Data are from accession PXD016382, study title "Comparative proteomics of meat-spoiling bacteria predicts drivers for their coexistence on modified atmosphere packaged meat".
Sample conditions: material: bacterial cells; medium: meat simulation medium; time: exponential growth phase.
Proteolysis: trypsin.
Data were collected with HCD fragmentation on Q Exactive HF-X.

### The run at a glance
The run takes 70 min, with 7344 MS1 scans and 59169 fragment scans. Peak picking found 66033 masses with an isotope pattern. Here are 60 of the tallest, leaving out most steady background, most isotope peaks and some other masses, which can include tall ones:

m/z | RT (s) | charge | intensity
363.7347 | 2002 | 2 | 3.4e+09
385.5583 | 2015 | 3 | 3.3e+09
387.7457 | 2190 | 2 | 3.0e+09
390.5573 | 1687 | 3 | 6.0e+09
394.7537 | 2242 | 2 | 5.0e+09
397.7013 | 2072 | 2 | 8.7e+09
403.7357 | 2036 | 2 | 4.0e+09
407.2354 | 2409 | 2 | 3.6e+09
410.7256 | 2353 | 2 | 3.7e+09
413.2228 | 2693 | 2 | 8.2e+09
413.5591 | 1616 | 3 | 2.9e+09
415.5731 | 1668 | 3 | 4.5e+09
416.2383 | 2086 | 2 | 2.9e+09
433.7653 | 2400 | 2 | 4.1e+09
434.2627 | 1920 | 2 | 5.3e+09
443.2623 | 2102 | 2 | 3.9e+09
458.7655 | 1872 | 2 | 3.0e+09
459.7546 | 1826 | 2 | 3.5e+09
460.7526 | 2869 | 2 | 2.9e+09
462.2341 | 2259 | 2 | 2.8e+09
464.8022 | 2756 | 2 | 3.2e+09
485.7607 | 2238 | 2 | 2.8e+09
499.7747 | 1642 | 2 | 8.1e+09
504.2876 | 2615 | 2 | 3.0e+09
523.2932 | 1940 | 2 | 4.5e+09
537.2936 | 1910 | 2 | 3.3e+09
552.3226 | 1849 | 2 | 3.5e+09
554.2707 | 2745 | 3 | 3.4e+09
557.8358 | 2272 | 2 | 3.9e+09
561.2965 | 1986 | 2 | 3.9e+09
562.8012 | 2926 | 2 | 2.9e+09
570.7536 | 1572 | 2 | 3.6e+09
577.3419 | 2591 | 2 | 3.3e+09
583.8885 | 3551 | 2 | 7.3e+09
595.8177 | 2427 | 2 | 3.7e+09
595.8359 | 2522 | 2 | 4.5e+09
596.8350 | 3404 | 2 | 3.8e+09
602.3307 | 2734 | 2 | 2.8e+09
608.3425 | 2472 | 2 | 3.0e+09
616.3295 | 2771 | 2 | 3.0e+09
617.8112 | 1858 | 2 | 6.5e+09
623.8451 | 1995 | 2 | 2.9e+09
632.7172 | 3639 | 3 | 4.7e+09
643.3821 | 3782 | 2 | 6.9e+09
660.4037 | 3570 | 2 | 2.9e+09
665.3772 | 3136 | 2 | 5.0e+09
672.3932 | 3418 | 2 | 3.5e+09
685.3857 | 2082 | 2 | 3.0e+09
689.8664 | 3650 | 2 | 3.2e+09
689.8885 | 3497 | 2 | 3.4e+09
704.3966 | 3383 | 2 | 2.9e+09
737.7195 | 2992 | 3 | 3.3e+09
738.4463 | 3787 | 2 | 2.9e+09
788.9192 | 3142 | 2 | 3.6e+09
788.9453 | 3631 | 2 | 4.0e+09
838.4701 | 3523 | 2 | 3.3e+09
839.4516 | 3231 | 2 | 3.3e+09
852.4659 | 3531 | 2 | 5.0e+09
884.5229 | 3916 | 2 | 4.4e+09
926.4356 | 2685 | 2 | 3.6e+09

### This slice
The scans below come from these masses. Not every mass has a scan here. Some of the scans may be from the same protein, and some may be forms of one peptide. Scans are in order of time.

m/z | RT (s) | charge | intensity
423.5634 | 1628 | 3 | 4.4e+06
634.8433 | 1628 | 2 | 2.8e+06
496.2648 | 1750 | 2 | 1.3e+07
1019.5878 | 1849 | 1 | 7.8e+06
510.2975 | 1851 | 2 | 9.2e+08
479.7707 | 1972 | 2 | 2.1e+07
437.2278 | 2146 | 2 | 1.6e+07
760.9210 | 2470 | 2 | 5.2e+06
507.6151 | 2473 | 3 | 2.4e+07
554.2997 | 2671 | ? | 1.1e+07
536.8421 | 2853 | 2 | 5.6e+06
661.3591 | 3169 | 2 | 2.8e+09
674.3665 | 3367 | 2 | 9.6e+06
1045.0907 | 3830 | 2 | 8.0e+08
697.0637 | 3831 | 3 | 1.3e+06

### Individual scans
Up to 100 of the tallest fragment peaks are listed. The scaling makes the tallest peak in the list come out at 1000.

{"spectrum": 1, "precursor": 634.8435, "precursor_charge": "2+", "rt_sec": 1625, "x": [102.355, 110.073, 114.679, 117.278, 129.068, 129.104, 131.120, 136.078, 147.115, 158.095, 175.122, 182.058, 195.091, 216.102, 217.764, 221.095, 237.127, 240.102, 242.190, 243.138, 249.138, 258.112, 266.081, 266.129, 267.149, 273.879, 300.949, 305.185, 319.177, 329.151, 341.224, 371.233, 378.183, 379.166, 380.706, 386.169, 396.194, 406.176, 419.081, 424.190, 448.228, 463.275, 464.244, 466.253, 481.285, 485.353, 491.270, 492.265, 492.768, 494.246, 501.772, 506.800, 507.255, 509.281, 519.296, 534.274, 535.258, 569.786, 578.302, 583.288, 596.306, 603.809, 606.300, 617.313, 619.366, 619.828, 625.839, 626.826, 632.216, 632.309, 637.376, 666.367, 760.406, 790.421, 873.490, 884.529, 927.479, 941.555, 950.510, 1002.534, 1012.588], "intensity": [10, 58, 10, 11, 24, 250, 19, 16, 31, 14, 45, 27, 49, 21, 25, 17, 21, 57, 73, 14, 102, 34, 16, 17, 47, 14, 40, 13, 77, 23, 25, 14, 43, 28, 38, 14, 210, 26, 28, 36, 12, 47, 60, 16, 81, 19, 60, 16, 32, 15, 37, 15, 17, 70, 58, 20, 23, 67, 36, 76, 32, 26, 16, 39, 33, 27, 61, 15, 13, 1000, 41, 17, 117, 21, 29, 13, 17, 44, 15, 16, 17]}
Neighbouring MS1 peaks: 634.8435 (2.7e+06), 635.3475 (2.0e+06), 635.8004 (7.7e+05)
Candidates, best first:
- LH[Oxidation]ELKPSEGSR [90%]
From: Large ribosomal subunit protein uL15 (rplO, A0A1D2LJQ8)
What each peak is:
175.12 → y1+
319.18 → y3+
535.26 → y5+
632.31 → y6+
760.41 → y7+
380.71 → y7++
873.49 → y8+
1002.53 → y9+
501.77 → y9++
578.30 → y10++
267.15 → b2+
396.19 → b3+
509.28 → b4+
637.38 → b5+
950.51 → b8+
158.10 → y1-NH3+
492.77 → y9-H2O++
569.79 → y10-NH3++
249.14 → b2-H2O+
378.18 → b3-H2O+
491.27 → b4-H2O+
619.37 → b5-H2O+
481.29 → a4+
625.84 → precursor-H2O++
242.19 → int. LK
243.14 → int. EL
371.23 → int. ELK
110.07 → immonium H

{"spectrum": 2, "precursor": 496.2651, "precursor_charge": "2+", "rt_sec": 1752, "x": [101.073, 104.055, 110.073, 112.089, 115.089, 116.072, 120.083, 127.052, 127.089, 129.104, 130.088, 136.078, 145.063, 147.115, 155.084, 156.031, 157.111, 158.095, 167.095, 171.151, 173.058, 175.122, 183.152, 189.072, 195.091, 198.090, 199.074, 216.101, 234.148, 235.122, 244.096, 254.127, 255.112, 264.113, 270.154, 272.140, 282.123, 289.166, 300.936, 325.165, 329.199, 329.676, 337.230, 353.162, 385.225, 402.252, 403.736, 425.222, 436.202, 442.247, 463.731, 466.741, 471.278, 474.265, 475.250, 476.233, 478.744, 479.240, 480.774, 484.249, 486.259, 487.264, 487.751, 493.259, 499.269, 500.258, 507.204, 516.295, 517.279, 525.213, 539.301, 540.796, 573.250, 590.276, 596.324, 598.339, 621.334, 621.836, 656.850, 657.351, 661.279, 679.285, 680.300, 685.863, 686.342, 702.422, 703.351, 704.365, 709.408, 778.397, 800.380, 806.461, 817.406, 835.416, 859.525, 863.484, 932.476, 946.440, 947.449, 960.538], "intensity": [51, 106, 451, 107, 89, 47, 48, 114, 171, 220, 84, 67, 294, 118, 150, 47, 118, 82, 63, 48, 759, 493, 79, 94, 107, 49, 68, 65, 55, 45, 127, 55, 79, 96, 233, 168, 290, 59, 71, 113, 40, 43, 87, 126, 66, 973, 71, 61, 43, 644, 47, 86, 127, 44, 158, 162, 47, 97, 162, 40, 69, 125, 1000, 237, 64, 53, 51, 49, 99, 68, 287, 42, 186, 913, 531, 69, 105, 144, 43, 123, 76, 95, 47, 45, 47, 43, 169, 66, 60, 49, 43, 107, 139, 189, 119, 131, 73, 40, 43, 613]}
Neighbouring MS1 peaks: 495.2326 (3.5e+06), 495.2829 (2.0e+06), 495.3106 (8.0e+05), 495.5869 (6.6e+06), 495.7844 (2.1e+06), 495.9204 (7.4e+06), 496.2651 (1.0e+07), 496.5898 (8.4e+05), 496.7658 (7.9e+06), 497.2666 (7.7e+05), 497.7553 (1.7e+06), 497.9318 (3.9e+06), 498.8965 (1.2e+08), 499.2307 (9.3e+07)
Candidates, best first:
- RGFNN[Deamidated]INR [85%]
- RGFN[Deamidated]NINR [15%]
From: Large ribosomal subunit protein uL15 (rplO, A0A1D2LJQ8)
What each peak is (best match):
175.12 → y1+
289.17 → y2+
402.25 → y3+
517.28 → y4+
778.40 → y6+
835.42 → y7+
475.25 → b4+
590.28 → b5+
817.41 → b7+
157.11 → y1-H2O+
158.10 → y1-NH3+
272.14 → y2-NH3+
385.23 → y3-NH3+
499.27 → y4-H2O+
500.26 → y4-NH3+
573.25 → b5-NH3+
800.38 → b7-NH3+
487.26 → precursor-H2O++
487.75 → precursor-NH3++
112.09 → immonium R-NH3
120.08 → immonium F

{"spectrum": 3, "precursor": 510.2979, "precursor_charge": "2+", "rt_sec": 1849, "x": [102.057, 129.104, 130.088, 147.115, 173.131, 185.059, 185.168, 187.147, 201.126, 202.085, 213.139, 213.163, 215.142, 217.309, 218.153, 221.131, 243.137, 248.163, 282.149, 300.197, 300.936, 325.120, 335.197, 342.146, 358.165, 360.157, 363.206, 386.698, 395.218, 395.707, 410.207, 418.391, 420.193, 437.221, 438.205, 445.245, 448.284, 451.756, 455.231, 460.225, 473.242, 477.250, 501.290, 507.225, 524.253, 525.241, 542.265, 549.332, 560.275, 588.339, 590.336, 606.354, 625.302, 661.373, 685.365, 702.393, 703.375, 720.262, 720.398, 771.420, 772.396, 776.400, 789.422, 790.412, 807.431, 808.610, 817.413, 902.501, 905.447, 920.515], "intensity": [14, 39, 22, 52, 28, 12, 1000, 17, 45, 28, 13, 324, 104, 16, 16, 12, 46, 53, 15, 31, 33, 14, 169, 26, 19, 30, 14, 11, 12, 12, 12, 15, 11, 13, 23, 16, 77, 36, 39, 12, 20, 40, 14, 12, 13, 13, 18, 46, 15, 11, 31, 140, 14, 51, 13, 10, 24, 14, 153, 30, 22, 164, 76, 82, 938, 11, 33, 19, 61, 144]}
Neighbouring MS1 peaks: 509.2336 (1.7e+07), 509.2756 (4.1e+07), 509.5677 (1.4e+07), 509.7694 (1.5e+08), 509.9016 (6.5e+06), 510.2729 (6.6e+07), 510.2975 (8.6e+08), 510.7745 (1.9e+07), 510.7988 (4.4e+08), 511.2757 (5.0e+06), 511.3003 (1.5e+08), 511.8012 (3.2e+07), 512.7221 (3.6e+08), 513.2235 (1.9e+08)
Candidates, best first:
- VLSNGTLSTK [99%]
From: Large ribosomal subunit protein uL15 (rplO, A0A1D2LJQ8)
What each peak is:
147.12 → y1+
248.16 → y2+
335.20 → y3+
448.28 → y4+
549.33 → y5+
606.35 → y6+
720.40 → y7+
807.43 → y8+
920.52 → y9+
213.16 → b2+
300.20 → b3+
129.10 → y1-H2O+
130.09 → y1-NH3+
588.34 → y6-H2O+
702.39 → y7-H2O+
703.38 → y7-NH3+
789.42 → y8-H2O+
790.41 → y8-NH3+
395.22 → y8-H2O++
395.71 → y8-NH3++
902.50 → y9-H2O+
451.76 → y9-H2O++
185.17 → a2+
501.29 → precursor-H2O++
173.13 → int. LS-CO
187.15 → int. TL-CO
201.13 → int. LS
202.09 → int. SN
215.14 → int. TL
360.16 → int. SNGT
Probable co-eluting peptide: IEDALNSTR (2+), giving b2+ 243.14, b3+ 358.17, y3+ 363.21, y4+ 477.25, y5+ 590.34, y6+ 661.37, y7+ 776.40, y8+ 905.45

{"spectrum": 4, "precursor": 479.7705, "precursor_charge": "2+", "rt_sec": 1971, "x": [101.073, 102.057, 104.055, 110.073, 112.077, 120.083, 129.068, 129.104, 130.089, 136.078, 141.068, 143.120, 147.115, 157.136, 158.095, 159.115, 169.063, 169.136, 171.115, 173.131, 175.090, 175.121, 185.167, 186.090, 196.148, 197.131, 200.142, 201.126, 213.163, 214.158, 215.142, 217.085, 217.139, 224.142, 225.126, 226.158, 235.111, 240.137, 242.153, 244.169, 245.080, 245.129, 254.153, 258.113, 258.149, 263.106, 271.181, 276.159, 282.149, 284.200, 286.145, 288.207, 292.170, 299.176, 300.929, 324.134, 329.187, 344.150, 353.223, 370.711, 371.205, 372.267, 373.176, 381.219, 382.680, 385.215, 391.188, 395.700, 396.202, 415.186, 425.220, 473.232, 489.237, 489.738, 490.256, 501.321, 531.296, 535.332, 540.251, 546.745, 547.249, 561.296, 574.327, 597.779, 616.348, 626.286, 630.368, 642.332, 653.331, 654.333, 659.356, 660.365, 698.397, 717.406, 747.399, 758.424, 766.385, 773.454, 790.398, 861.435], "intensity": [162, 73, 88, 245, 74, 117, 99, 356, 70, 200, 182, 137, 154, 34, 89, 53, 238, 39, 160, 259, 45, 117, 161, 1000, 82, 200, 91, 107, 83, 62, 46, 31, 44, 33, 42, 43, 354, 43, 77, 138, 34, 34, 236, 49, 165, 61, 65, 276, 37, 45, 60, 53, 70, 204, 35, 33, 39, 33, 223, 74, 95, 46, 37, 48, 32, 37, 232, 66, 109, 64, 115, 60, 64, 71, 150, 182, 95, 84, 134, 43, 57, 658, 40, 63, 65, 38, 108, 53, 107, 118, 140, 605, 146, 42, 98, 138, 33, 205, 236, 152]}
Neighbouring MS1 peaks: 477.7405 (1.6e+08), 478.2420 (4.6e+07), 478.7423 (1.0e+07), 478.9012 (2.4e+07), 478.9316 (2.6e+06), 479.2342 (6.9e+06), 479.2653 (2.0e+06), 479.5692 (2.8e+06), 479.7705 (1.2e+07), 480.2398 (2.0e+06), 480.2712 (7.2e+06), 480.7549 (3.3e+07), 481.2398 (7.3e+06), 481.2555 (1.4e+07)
Candidates, best first:
- ANIVAVDEK [99%]
From: 3-dehydroquinate synthase (aroB, A0A1D2LLQ3)
What each peak is:
147.12 → y1+
276.16 → y2+
391.19 → y3+
490.26 → y4+
561.30 → y5+
660.37 → y6+
773.45 → y7+
186.09 → b2+
299.18 → b3+
129.10 → y1-H2O+
130.09 → y1-NH3+
258.15 → y2-H2O+
373.18 → y3-H2O+
473.23 → y4-NH3+
169.06 → b2-NH3+
282.15 → b3-NH3+
381.22 → b4-NH3+
158.10 → a2+
271.18 → a3+
284.20 → int. IVA
286.15 → int. AVD
344.15 → int. VDE
385.22 → int. VAVD
415.19 → int. AVDE
102.06 → immonium E

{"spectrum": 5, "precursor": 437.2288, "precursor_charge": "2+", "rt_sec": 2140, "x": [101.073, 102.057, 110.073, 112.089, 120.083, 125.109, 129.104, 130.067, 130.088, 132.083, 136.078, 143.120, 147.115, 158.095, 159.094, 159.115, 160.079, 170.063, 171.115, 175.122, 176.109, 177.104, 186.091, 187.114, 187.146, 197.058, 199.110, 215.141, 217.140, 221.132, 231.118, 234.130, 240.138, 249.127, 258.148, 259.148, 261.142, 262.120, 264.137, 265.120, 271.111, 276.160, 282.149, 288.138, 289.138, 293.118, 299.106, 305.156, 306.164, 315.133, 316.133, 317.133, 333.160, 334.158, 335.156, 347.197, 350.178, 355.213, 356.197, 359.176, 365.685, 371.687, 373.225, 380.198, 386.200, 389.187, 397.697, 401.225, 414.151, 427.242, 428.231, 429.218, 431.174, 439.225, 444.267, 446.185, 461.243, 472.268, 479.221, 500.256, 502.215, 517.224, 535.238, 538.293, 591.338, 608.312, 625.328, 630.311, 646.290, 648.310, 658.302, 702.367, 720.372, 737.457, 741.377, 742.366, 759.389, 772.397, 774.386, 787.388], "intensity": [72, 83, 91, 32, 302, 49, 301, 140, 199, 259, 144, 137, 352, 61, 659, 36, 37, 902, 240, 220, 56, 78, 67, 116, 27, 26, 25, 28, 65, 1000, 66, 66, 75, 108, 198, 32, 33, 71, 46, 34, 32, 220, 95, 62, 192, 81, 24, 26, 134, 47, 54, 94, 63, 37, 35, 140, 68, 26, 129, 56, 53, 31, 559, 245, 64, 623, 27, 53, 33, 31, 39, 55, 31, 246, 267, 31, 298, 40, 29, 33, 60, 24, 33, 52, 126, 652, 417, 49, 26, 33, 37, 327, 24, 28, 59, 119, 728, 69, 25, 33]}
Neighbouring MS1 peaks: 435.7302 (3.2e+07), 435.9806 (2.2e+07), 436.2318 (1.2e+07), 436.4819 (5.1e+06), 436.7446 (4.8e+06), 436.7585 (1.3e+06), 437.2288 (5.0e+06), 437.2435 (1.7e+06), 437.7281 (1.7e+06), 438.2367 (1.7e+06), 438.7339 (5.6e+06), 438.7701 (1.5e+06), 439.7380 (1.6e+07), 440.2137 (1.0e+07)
Candidates, best first:
- TFSVYEK [99%]
From: 3-dehydroquinate synthase (aroB, A0A1D2LLQ3)
What each peak is:
147.12 → y1+
276.16 → y2+
439.23 → y3+
538.29 → y4+
625.33 → y5+
772.40 → y6+
249.13 → b2+
129.10 → y1-H2O+
130.09 → y1-NH3+
258.15 → y2-H2O+
231.12 → b2-H2O+
221.13 → a2+
350.18 → int. SVY
479.22 → int. SVYE
102.06 → immonium E
120.08 → immonium F
136.08 → immonium Y

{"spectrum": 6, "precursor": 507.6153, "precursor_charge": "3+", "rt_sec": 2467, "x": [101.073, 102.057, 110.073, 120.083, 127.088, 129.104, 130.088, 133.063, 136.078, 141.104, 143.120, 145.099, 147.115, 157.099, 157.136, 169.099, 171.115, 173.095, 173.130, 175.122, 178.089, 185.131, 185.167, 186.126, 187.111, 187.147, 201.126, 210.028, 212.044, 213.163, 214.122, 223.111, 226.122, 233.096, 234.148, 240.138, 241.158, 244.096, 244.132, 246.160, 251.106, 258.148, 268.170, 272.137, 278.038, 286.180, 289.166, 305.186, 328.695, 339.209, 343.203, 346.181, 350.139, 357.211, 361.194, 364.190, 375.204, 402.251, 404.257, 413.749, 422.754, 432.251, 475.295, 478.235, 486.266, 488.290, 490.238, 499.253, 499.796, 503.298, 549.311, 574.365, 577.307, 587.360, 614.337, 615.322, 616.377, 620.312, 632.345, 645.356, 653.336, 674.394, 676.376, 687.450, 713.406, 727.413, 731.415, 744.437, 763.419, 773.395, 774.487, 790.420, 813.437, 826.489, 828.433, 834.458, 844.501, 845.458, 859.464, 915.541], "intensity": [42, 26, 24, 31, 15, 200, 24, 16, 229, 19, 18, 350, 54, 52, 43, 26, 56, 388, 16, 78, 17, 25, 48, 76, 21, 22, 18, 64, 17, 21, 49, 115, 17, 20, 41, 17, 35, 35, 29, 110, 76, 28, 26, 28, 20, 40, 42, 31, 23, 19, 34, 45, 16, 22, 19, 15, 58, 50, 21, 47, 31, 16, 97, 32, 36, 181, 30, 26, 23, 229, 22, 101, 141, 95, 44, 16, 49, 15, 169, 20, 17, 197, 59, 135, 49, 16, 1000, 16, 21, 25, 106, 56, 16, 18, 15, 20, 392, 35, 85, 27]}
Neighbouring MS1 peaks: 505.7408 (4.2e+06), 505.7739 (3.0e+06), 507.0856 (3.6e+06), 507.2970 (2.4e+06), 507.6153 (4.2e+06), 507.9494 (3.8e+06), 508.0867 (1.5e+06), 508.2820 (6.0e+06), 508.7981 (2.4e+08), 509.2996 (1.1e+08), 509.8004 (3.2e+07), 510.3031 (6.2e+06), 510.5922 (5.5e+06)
Candidates, best first:
- KDYAVVNVETLNR [99%]
From: Large ribosomal subunit protein uL15 (rplO, A0A1D2LJQ8)
What each peak is:
175.12 → y1+
289.17 → y2+
402.25 → y3+
503.30 → y4+
632.35 → y5+
731.42 → y6+
845.46 → y7+
244.13 → b2+
478.24 → b4+
577.31 → b5+
676.38 → b6+
790.42 → b7+
272.14 → y2-NH3+
614.34 → y5-H2O+
615.32 → y5-NH3+
713.41 → y6-H2O+
828.43 → y7-NH3+
549.31 → y10-NH3++
226.12 → b2-H2O+
773.40 → b7-NH3+
350.14 → int. DYA
102.06 → immonium E
136.08 → immonium Y

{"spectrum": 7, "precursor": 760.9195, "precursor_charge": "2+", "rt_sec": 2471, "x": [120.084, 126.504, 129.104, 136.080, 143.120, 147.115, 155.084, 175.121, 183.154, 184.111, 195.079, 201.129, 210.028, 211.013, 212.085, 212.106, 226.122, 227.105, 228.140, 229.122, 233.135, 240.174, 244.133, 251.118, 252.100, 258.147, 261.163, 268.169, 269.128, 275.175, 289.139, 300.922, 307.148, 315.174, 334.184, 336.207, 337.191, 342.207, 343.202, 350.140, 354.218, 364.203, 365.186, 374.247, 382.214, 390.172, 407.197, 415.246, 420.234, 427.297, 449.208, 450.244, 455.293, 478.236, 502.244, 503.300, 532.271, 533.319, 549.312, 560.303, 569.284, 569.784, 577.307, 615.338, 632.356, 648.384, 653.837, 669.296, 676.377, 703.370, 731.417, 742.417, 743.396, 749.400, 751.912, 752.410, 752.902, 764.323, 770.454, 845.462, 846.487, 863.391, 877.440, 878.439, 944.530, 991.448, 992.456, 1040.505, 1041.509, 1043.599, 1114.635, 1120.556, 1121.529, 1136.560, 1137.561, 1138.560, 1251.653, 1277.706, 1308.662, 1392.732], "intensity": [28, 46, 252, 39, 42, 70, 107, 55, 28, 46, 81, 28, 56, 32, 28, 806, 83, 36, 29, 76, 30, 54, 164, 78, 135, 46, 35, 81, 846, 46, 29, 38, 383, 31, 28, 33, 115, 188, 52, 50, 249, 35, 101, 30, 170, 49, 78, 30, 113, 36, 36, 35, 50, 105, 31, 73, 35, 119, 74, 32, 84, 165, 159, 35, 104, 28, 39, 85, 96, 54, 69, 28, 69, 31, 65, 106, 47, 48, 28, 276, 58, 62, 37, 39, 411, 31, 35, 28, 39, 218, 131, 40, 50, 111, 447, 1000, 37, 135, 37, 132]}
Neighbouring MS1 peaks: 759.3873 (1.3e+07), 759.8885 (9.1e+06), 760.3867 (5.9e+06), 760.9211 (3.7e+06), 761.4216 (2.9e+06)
The same neutral mass as scan 6, at another charge and at about the same time. Shared peaks include scan 6's b2+, b4+, b5+, b6+, y1+, y4+, y6+ and y7+.
Candidates, best first:
- KDYAVVNVETLNR [99%]
From: Large ribosomal subunit protein uL15 (rplO, A0A1D2LJQ8)
What each peak is:
175.12 → y1+
503.30 → y4+
731.42 → y6+
845.46 → y7+
944.53 → y8+
1043.60 → y9+
1114.64 → y10+
1277.71 → y11+
1392.73 → y12+
244.13 → b2+
407.20 → b3+
478.24 → b4+
577.31 → b5+
676.38 → b6+
549.31 → y10-NH3++
226.12 → b2-H2O+
227.11 → b2-NH3+
390.17 → b3-NH3+
450.24 → a4+
648.38 → a6+
751.91 → precursor-H2O++
752.41 → precursor-NH3++
350.14 → int. DYA
449.21 → int. DYAV
136.08 → immonium Y
Probable co-eluting peptide: NPGIPYENQMVQK (2+), giving y1+ 147.12, b2+ 212.11, b3+ 269.13, y2+ 275.18, y3+ 374.25, b4+ 382.21, y9+ 1136.56

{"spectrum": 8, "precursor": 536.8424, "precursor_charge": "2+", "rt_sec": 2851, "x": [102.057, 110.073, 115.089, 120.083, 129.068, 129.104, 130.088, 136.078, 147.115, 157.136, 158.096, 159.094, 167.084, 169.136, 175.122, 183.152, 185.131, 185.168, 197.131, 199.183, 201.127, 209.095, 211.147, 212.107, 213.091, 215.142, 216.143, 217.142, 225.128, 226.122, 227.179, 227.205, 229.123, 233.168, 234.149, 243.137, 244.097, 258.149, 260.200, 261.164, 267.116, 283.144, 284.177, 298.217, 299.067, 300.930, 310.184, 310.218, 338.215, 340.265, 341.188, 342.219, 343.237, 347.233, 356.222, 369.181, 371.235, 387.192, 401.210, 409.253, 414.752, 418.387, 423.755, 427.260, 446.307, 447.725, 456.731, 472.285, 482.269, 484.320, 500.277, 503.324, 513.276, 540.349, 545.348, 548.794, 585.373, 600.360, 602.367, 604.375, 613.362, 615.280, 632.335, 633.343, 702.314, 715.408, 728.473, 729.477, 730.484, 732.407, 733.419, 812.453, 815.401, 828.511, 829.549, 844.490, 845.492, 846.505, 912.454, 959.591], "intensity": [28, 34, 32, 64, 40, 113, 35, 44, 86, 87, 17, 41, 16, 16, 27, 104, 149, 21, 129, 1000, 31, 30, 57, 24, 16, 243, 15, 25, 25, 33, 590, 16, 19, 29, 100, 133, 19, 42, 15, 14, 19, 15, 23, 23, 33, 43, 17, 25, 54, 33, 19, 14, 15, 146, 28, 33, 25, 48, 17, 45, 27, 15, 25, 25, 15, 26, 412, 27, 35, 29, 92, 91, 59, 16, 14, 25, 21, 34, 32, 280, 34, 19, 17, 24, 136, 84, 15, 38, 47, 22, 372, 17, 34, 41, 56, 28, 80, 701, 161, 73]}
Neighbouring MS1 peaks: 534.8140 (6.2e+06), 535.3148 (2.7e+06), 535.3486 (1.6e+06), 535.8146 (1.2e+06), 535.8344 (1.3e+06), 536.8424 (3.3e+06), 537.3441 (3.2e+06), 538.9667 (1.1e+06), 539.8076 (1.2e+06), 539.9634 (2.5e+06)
Candidates, best first:
- LLIETGVISK [99%]
From: Large ribosomal subunit protein uL15 (rplO, A0A1D2LJQ8)
What each peak is:
147.12 → y1+
234.15 → y2+
347.23 → y3+
446.31 → y4+
503.32 → y5+
604.38 → y6+
733.42 → y7+
846.51 → y8+
423.76 → y8++
959.59 → y9+
227.18 → b2+
340.27 → b3+
129.10 → y1-H2O+
130.09 → y1-NH3+
715.41 → y7-H2O+
414.75 → y8-H2O++
199.18 → a2+
201.13 → int. IS
215.14 → int. IE-CO
225.13 → int. IE-H2O
243.14 → int. IE
258.15 → int. TGV
338.22 → int. LIE-H2O
356.22 → int. LIE
371.24 → int. TGVI
387.19 → int. ETGV
401.21 → int. IETG
102.06 → immonium E

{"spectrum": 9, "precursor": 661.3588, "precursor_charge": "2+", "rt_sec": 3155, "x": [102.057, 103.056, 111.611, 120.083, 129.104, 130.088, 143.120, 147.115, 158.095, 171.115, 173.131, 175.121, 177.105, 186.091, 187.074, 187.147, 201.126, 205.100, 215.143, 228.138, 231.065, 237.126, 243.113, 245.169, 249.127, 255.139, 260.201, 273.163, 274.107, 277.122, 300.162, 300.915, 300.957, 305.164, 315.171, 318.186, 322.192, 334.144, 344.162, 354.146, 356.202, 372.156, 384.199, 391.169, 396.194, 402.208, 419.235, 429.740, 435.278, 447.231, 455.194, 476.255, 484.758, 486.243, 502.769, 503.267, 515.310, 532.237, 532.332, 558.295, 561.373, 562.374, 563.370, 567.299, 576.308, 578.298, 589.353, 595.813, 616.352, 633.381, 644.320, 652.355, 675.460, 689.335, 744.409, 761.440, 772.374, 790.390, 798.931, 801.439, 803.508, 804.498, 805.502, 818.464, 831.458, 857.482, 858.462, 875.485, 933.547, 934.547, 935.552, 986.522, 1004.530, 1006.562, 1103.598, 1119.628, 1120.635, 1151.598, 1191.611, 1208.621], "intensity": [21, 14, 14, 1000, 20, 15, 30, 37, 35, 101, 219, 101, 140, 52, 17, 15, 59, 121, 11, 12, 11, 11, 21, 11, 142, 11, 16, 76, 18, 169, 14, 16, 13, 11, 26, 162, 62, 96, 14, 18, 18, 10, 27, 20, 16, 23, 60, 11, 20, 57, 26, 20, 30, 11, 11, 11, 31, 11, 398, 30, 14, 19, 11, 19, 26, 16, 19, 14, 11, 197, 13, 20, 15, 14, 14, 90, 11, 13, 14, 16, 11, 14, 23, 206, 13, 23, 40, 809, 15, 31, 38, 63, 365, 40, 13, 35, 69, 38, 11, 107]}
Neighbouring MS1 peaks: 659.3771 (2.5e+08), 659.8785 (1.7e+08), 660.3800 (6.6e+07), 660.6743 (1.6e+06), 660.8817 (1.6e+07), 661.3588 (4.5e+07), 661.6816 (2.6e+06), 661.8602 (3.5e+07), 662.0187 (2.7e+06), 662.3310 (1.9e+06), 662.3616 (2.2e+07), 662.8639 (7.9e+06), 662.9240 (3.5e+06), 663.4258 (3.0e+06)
Candidates, best first:
- LGFEGGQTPLFR [99%]
From: Large ribosomal subunit protein uL15 (rplO, A0A1D2LJQ8)
What each peak is:
175.12 → y1+
322.19 → y2+
435.28 → y3+
532.33 → y4+
633.38 → y5+
761.44 → y6+
818.46 → y7+
875.49 → y8+
1004.53 → y9+
502.77 → y9++
1151.60 → y10+
576.31 → y10++
1208.62 → y11+
171.12 → b2+
318.19 → b3+
447.23 → b4+
689.34 → b7+
790.39 → b8+
158.10 → y1-NH3+
305.16 → y2-NH3+
515.31 → y4-NH3+
616.35 → y5-NH3+
744.41 → y6-NH3+
801.44 → y7-NH3+
857.48 → y8-H2O+
858.46 → y8-NH3+
986.52 → y9-H2O+
567.30 → y10-H2O++
595.81 → y11-H2O++
486.24 → b5-H2O+
772.37 → b8-H2O+
143.12 → a2+
419.24 → a4+
652.36 → precursor-H2O++
177.11 → int. GF-CO
186.09 → int. GQ
187.07 → int. EG
205.10 → int. GF
243.11 → int. GGQ
249.13 → int. FE-CO
277.12 → int. FE
334.14 → int. GFE
344.16 → int. GGQT
372.16 → int. EGGQ
391.17 → int. GFEG
102.06 → immonium E
120.08 → immonium F
503.27 → y9++ M+1

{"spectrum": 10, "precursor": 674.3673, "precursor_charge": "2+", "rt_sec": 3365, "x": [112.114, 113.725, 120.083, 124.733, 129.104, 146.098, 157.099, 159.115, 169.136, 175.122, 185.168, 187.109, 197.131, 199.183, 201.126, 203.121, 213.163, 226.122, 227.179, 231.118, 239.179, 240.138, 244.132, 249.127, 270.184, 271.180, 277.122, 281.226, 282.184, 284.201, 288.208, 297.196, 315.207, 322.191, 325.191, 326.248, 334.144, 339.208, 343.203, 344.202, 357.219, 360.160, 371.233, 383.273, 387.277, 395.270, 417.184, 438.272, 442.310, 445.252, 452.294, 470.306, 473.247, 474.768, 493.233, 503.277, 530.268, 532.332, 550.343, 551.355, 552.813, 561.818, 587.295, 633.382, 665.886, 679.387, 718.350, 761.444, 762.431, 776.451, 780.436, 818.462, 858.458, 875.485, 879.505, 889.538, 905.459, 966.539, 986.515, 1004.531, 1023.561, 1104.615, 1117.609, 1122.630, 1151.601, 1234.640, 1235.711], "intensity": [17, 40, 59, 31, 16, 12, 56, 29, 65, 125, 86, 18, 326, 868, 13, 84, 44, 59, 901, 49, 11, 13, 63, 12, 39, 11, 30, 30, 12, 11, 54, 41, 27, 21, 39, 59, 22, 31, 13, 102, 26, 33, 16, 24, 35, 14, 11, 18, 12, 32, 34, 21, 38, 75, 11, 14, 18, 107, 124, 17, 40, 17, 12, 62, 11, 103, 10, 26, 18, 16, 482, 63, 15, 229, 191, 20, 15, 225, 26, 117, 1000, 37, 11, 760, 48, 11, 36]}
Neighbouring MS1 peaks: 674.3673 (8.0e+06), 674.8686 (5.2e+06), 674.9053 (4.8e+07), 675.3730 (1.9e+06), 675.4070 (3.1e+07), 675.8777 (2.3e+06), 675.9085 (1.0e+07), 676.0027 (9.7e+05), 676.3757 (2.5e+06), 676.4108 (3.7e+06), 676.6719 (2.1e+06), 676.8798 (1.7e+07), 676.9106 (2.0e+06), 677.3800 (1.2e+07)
Against scan 9, the neutral mass is about 26.02 Da heavier. Recurring here: scan 9's y2+, y4+, y5+, y6+, y7+, y8+, y9+ and y10+. Shifted by that mass: scan 9's b2+ to 197.13, b3+ to 344.20, b4+ to 473.25.
Candidates, best first:
- [Delta:H(2)C(2)]-LGFEGGQTPLFR [75%]
From: Large ribosomal subunit protein uL15 (rplO, A0A1D2LJQ8), if the peptide is right
What each peak is:
175.12 → y1+
322.19 → y2+
532.33 → y4+
633.38 → y5+
761.44 → y6+
818.46 → y7+
875.49 → y8+
1004.53 → y9+
1151.60 → y10+
197.13 → b2+
344.20 → b3+
473.25 → b4+
530.27 → b5+
587.30 → b6+
858.46 → y8-NH3+
986.52 → y9-H2O+
112.11 → a1+
169.14 → a2+
445.25 → a4+
120.08 → immonium F

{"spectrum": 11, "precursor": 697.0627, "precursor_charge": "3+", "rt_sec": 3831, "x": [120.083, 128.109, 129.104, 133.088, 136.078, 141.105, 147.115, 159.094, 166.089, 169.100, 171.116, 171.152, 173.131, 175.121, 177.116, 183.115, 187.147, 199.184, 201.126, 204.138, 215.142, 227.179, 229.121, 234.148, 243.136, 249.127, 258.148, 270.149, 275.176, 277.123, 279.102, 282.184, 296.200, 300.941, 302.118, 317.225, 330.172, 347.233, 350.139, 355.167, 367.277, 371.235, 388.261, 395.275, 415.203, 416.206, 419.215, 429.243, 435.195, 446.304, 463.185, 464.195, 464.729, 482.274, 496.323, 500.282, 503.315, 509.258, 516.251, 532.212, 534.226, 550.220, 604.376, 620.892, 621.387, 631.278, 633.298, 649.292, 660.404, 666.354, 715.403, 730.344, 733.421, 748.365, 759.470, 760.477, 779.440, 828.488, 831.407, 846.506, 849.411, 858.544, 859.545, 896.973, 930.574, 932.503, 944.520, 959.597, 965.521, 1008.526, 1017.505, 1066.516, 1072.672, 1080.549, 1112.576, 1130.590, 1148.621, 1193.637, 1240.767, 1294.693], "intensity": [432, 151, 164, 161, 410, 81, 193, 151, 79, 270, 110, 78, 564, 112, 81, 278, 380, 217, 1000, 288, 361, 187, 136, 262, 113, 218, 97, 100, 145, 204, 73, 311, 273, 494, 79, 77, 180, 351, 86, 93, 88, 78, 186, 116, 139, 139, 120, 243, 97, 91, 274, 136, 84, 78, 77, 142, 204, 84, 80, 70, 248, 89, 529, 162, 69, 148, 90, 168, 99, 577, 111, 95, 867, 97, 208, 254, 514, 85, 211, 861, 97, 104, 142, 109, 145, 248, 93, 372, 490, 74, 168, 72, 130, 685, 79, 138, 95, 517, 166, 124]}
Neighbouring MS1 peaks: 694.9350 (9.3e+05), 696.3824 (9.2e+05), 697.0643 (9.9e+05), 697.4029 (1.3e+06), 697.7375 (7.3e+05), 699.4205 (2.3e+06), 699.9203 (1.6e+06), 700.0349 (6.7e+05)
Relative to scan 8, this peptide measures about 1016.50 Da heavier. Recurring here: that scan's y1+, y2+, y3+, y4+, y6+, y7+, y8+ and y9+.
Candidates, best first:
- FEDGTVVTPALLIETGVISK [99%]
From: Large ribosomal subunit protein uL15 (rplO, A0A1D2LJQ8)
What each peak is:
147.12 → y1+
234.15 → y2+
347.23 → y3+
446.30 → y4+
604.38 → y6+
733.42 → y7+
846.51 → y8+
959.60 → y9+
1072.67 → y10+
1240.77 → y12+
620.89 → y12++
277.12 → b2+
550.22 → b5+
649.29 → b6+
748.37 → b7+
849.41 → b8+
1017.51 → b10+
1130.59 → b11+
129.10 → y1-H2O+
215.14 → y4-NH3++
715.40 → y7-H2O+
828.49 → y8-H2O+
532.21 → b5-H2O+
631.28 → b6-H2O+
730.34 → b7-H2O+
831.41 → b8-H2O+
1112.58 → b11-H2O+
249.13 → a2+
258.15 → int. GTV
270.15 → int. TPA
282.18 → int. PAL
371.24 → int. TGVI
120.08 → immonium F

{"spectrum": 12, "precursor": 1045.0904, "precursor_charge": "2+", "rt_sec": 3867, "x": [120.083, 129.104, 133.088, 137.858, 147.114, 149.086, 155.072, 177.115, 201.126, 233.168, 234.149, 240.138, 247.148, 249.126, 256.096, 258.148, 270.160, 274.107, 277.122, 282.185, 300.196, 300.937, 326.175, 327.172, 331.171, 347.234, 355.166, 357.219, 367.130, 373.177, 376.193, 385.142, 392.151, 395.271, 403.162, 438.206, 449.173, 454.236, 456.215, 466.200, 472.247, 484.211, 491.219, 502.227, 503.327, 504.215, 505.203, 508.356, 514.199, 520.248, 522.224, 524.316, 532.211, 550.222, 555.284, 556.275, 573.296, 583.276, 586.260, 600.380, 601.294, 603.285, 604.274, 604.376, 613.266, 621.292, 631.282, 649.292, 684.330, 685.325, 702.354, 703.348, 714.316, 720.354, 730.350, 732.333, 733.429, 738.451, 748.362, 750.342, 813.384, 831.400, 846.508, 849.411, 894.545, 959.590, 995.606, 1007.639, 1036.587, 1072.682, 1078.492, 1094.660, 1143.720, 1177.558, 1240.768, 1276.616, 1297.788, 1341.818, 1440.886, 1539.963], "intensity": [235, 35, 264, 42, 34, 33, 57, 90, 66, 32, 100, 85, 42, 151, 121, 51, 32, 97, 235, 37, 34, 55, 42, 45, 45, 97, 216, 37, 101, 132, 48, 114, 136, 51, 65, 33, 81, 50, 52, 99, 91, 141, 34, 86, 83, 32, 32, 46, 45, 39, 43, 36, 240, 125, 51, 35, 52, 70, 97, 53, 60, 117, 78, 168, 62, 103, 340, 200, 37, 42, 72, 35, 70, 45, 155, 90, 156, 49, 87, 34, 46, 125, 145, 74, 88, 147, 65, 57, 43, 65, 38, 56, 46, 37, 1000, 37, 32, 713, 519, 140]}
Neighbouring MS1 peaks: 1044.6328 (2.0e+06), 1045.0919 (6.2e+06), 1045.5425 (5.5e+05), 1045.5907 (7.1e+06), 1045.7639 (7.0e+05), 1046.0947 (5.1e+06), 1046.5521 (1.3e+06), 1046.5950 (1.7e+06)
The same neutral mass as scan 11, in a different charge state. The peaks in common include scan 11's y1+, y2+, y3+, y6+, y8+, y9+, y10+ and y12+.
Candidates, best first:
- FEDGTVVTPALLIETGVISK [99%]
From: Large ribosomal subunit protein uL15 (rplO, A0A1D2LJQ8)
What each peak is:
147.11 → y1+
234.15 → y2+
347.23 → y3+
503.33 → y5+
604.38 → y6+
846.51 → y8+
959.59 → y9+
1072.68 → y10+
1143.72 → y11+
1240.77 → y12+
1341.82 → y13+
1440.89 → y14+
1539.96 → y15+
277.12 → b2+
392.15 → b3+
449.17 → b4+
550.22 → b5+
649.29 → b6+
748.36 → b7+
849.41 → b8+
129.10 → y1-H2O+
532.21 → b5-H2O+
631.28 → b6-H2O+
730.35 → b7-H2O+
831.40 → b8-H2O+
249.13 → a2+
522.22 → a5+
621.29 → a6+
201.13 → int. TV
240.14 → int. GTV-H2O
256.10 → int. DGT-H2O
258.15 → int. GTV
274.11 → int. DGT
282.19 → int. PAL
300.20 → int. TVV
357.22 → int. GTVV
373.18 → int. DGTV
395.27 → int. PALL
508.36 → int. PALLI
120.08 → immonium F

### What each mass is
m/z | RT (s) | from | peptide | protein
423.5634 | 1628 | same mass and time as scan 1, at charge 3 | LH[Oxidation]ELKPSEGSR | rplO
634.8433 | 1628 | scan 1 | LH[Oxidation]ELKPSEGSR | rplO
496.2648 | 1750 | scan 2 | RGFNN[Deamidated]INR (site uncertain) | rplO
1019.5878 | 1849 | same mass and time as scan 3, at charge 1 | VLSNGTLSTK | rplO
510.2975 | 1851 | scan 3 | VLSNGTLSTK | rplO
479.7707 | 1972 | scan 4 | ANIVAVDEK | aroB
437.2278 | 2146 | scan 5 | TFSVYEK | aroB
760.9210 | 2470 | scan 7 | KDYAVVNVETLNR | rplO
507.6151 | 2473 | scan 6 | KDYAVVNVETLNR | rplO
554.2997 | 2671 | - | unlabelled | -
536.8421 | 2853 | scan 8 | LLIETGVISK | rplO
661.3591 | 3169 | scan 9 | LGFEGGQTPLFR | rplO
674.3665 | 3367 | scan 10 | [Delta:H(2)C(2)]-LGFEGGQTPLFR (uncertain) | rplO, if the peptide is right
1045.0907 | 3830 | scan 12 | FEDGTVVTPALLIETGVISK | rplO
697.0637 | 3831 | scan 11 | FEDGTVVTPALLIETGVISK | rplO

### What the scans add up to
- Scans 1, 2, 3, 6, 7, 8, 9, 11 and 12: 7 peptides of Large ribosomal subunit protein uL15 (rplO, A0A1D2LJQ8). These scans cover residues 3-13, 48-59, 64-104 and 111-120 of its 146 residues. Scan 10 may belong here too.
- Scans 4 and 5: 2 peptides of 3-dehydroquinate synthase (aroB, A0A1D2LLQ3). These scans cover residues 79-85 and 228-236 of its 359 residues.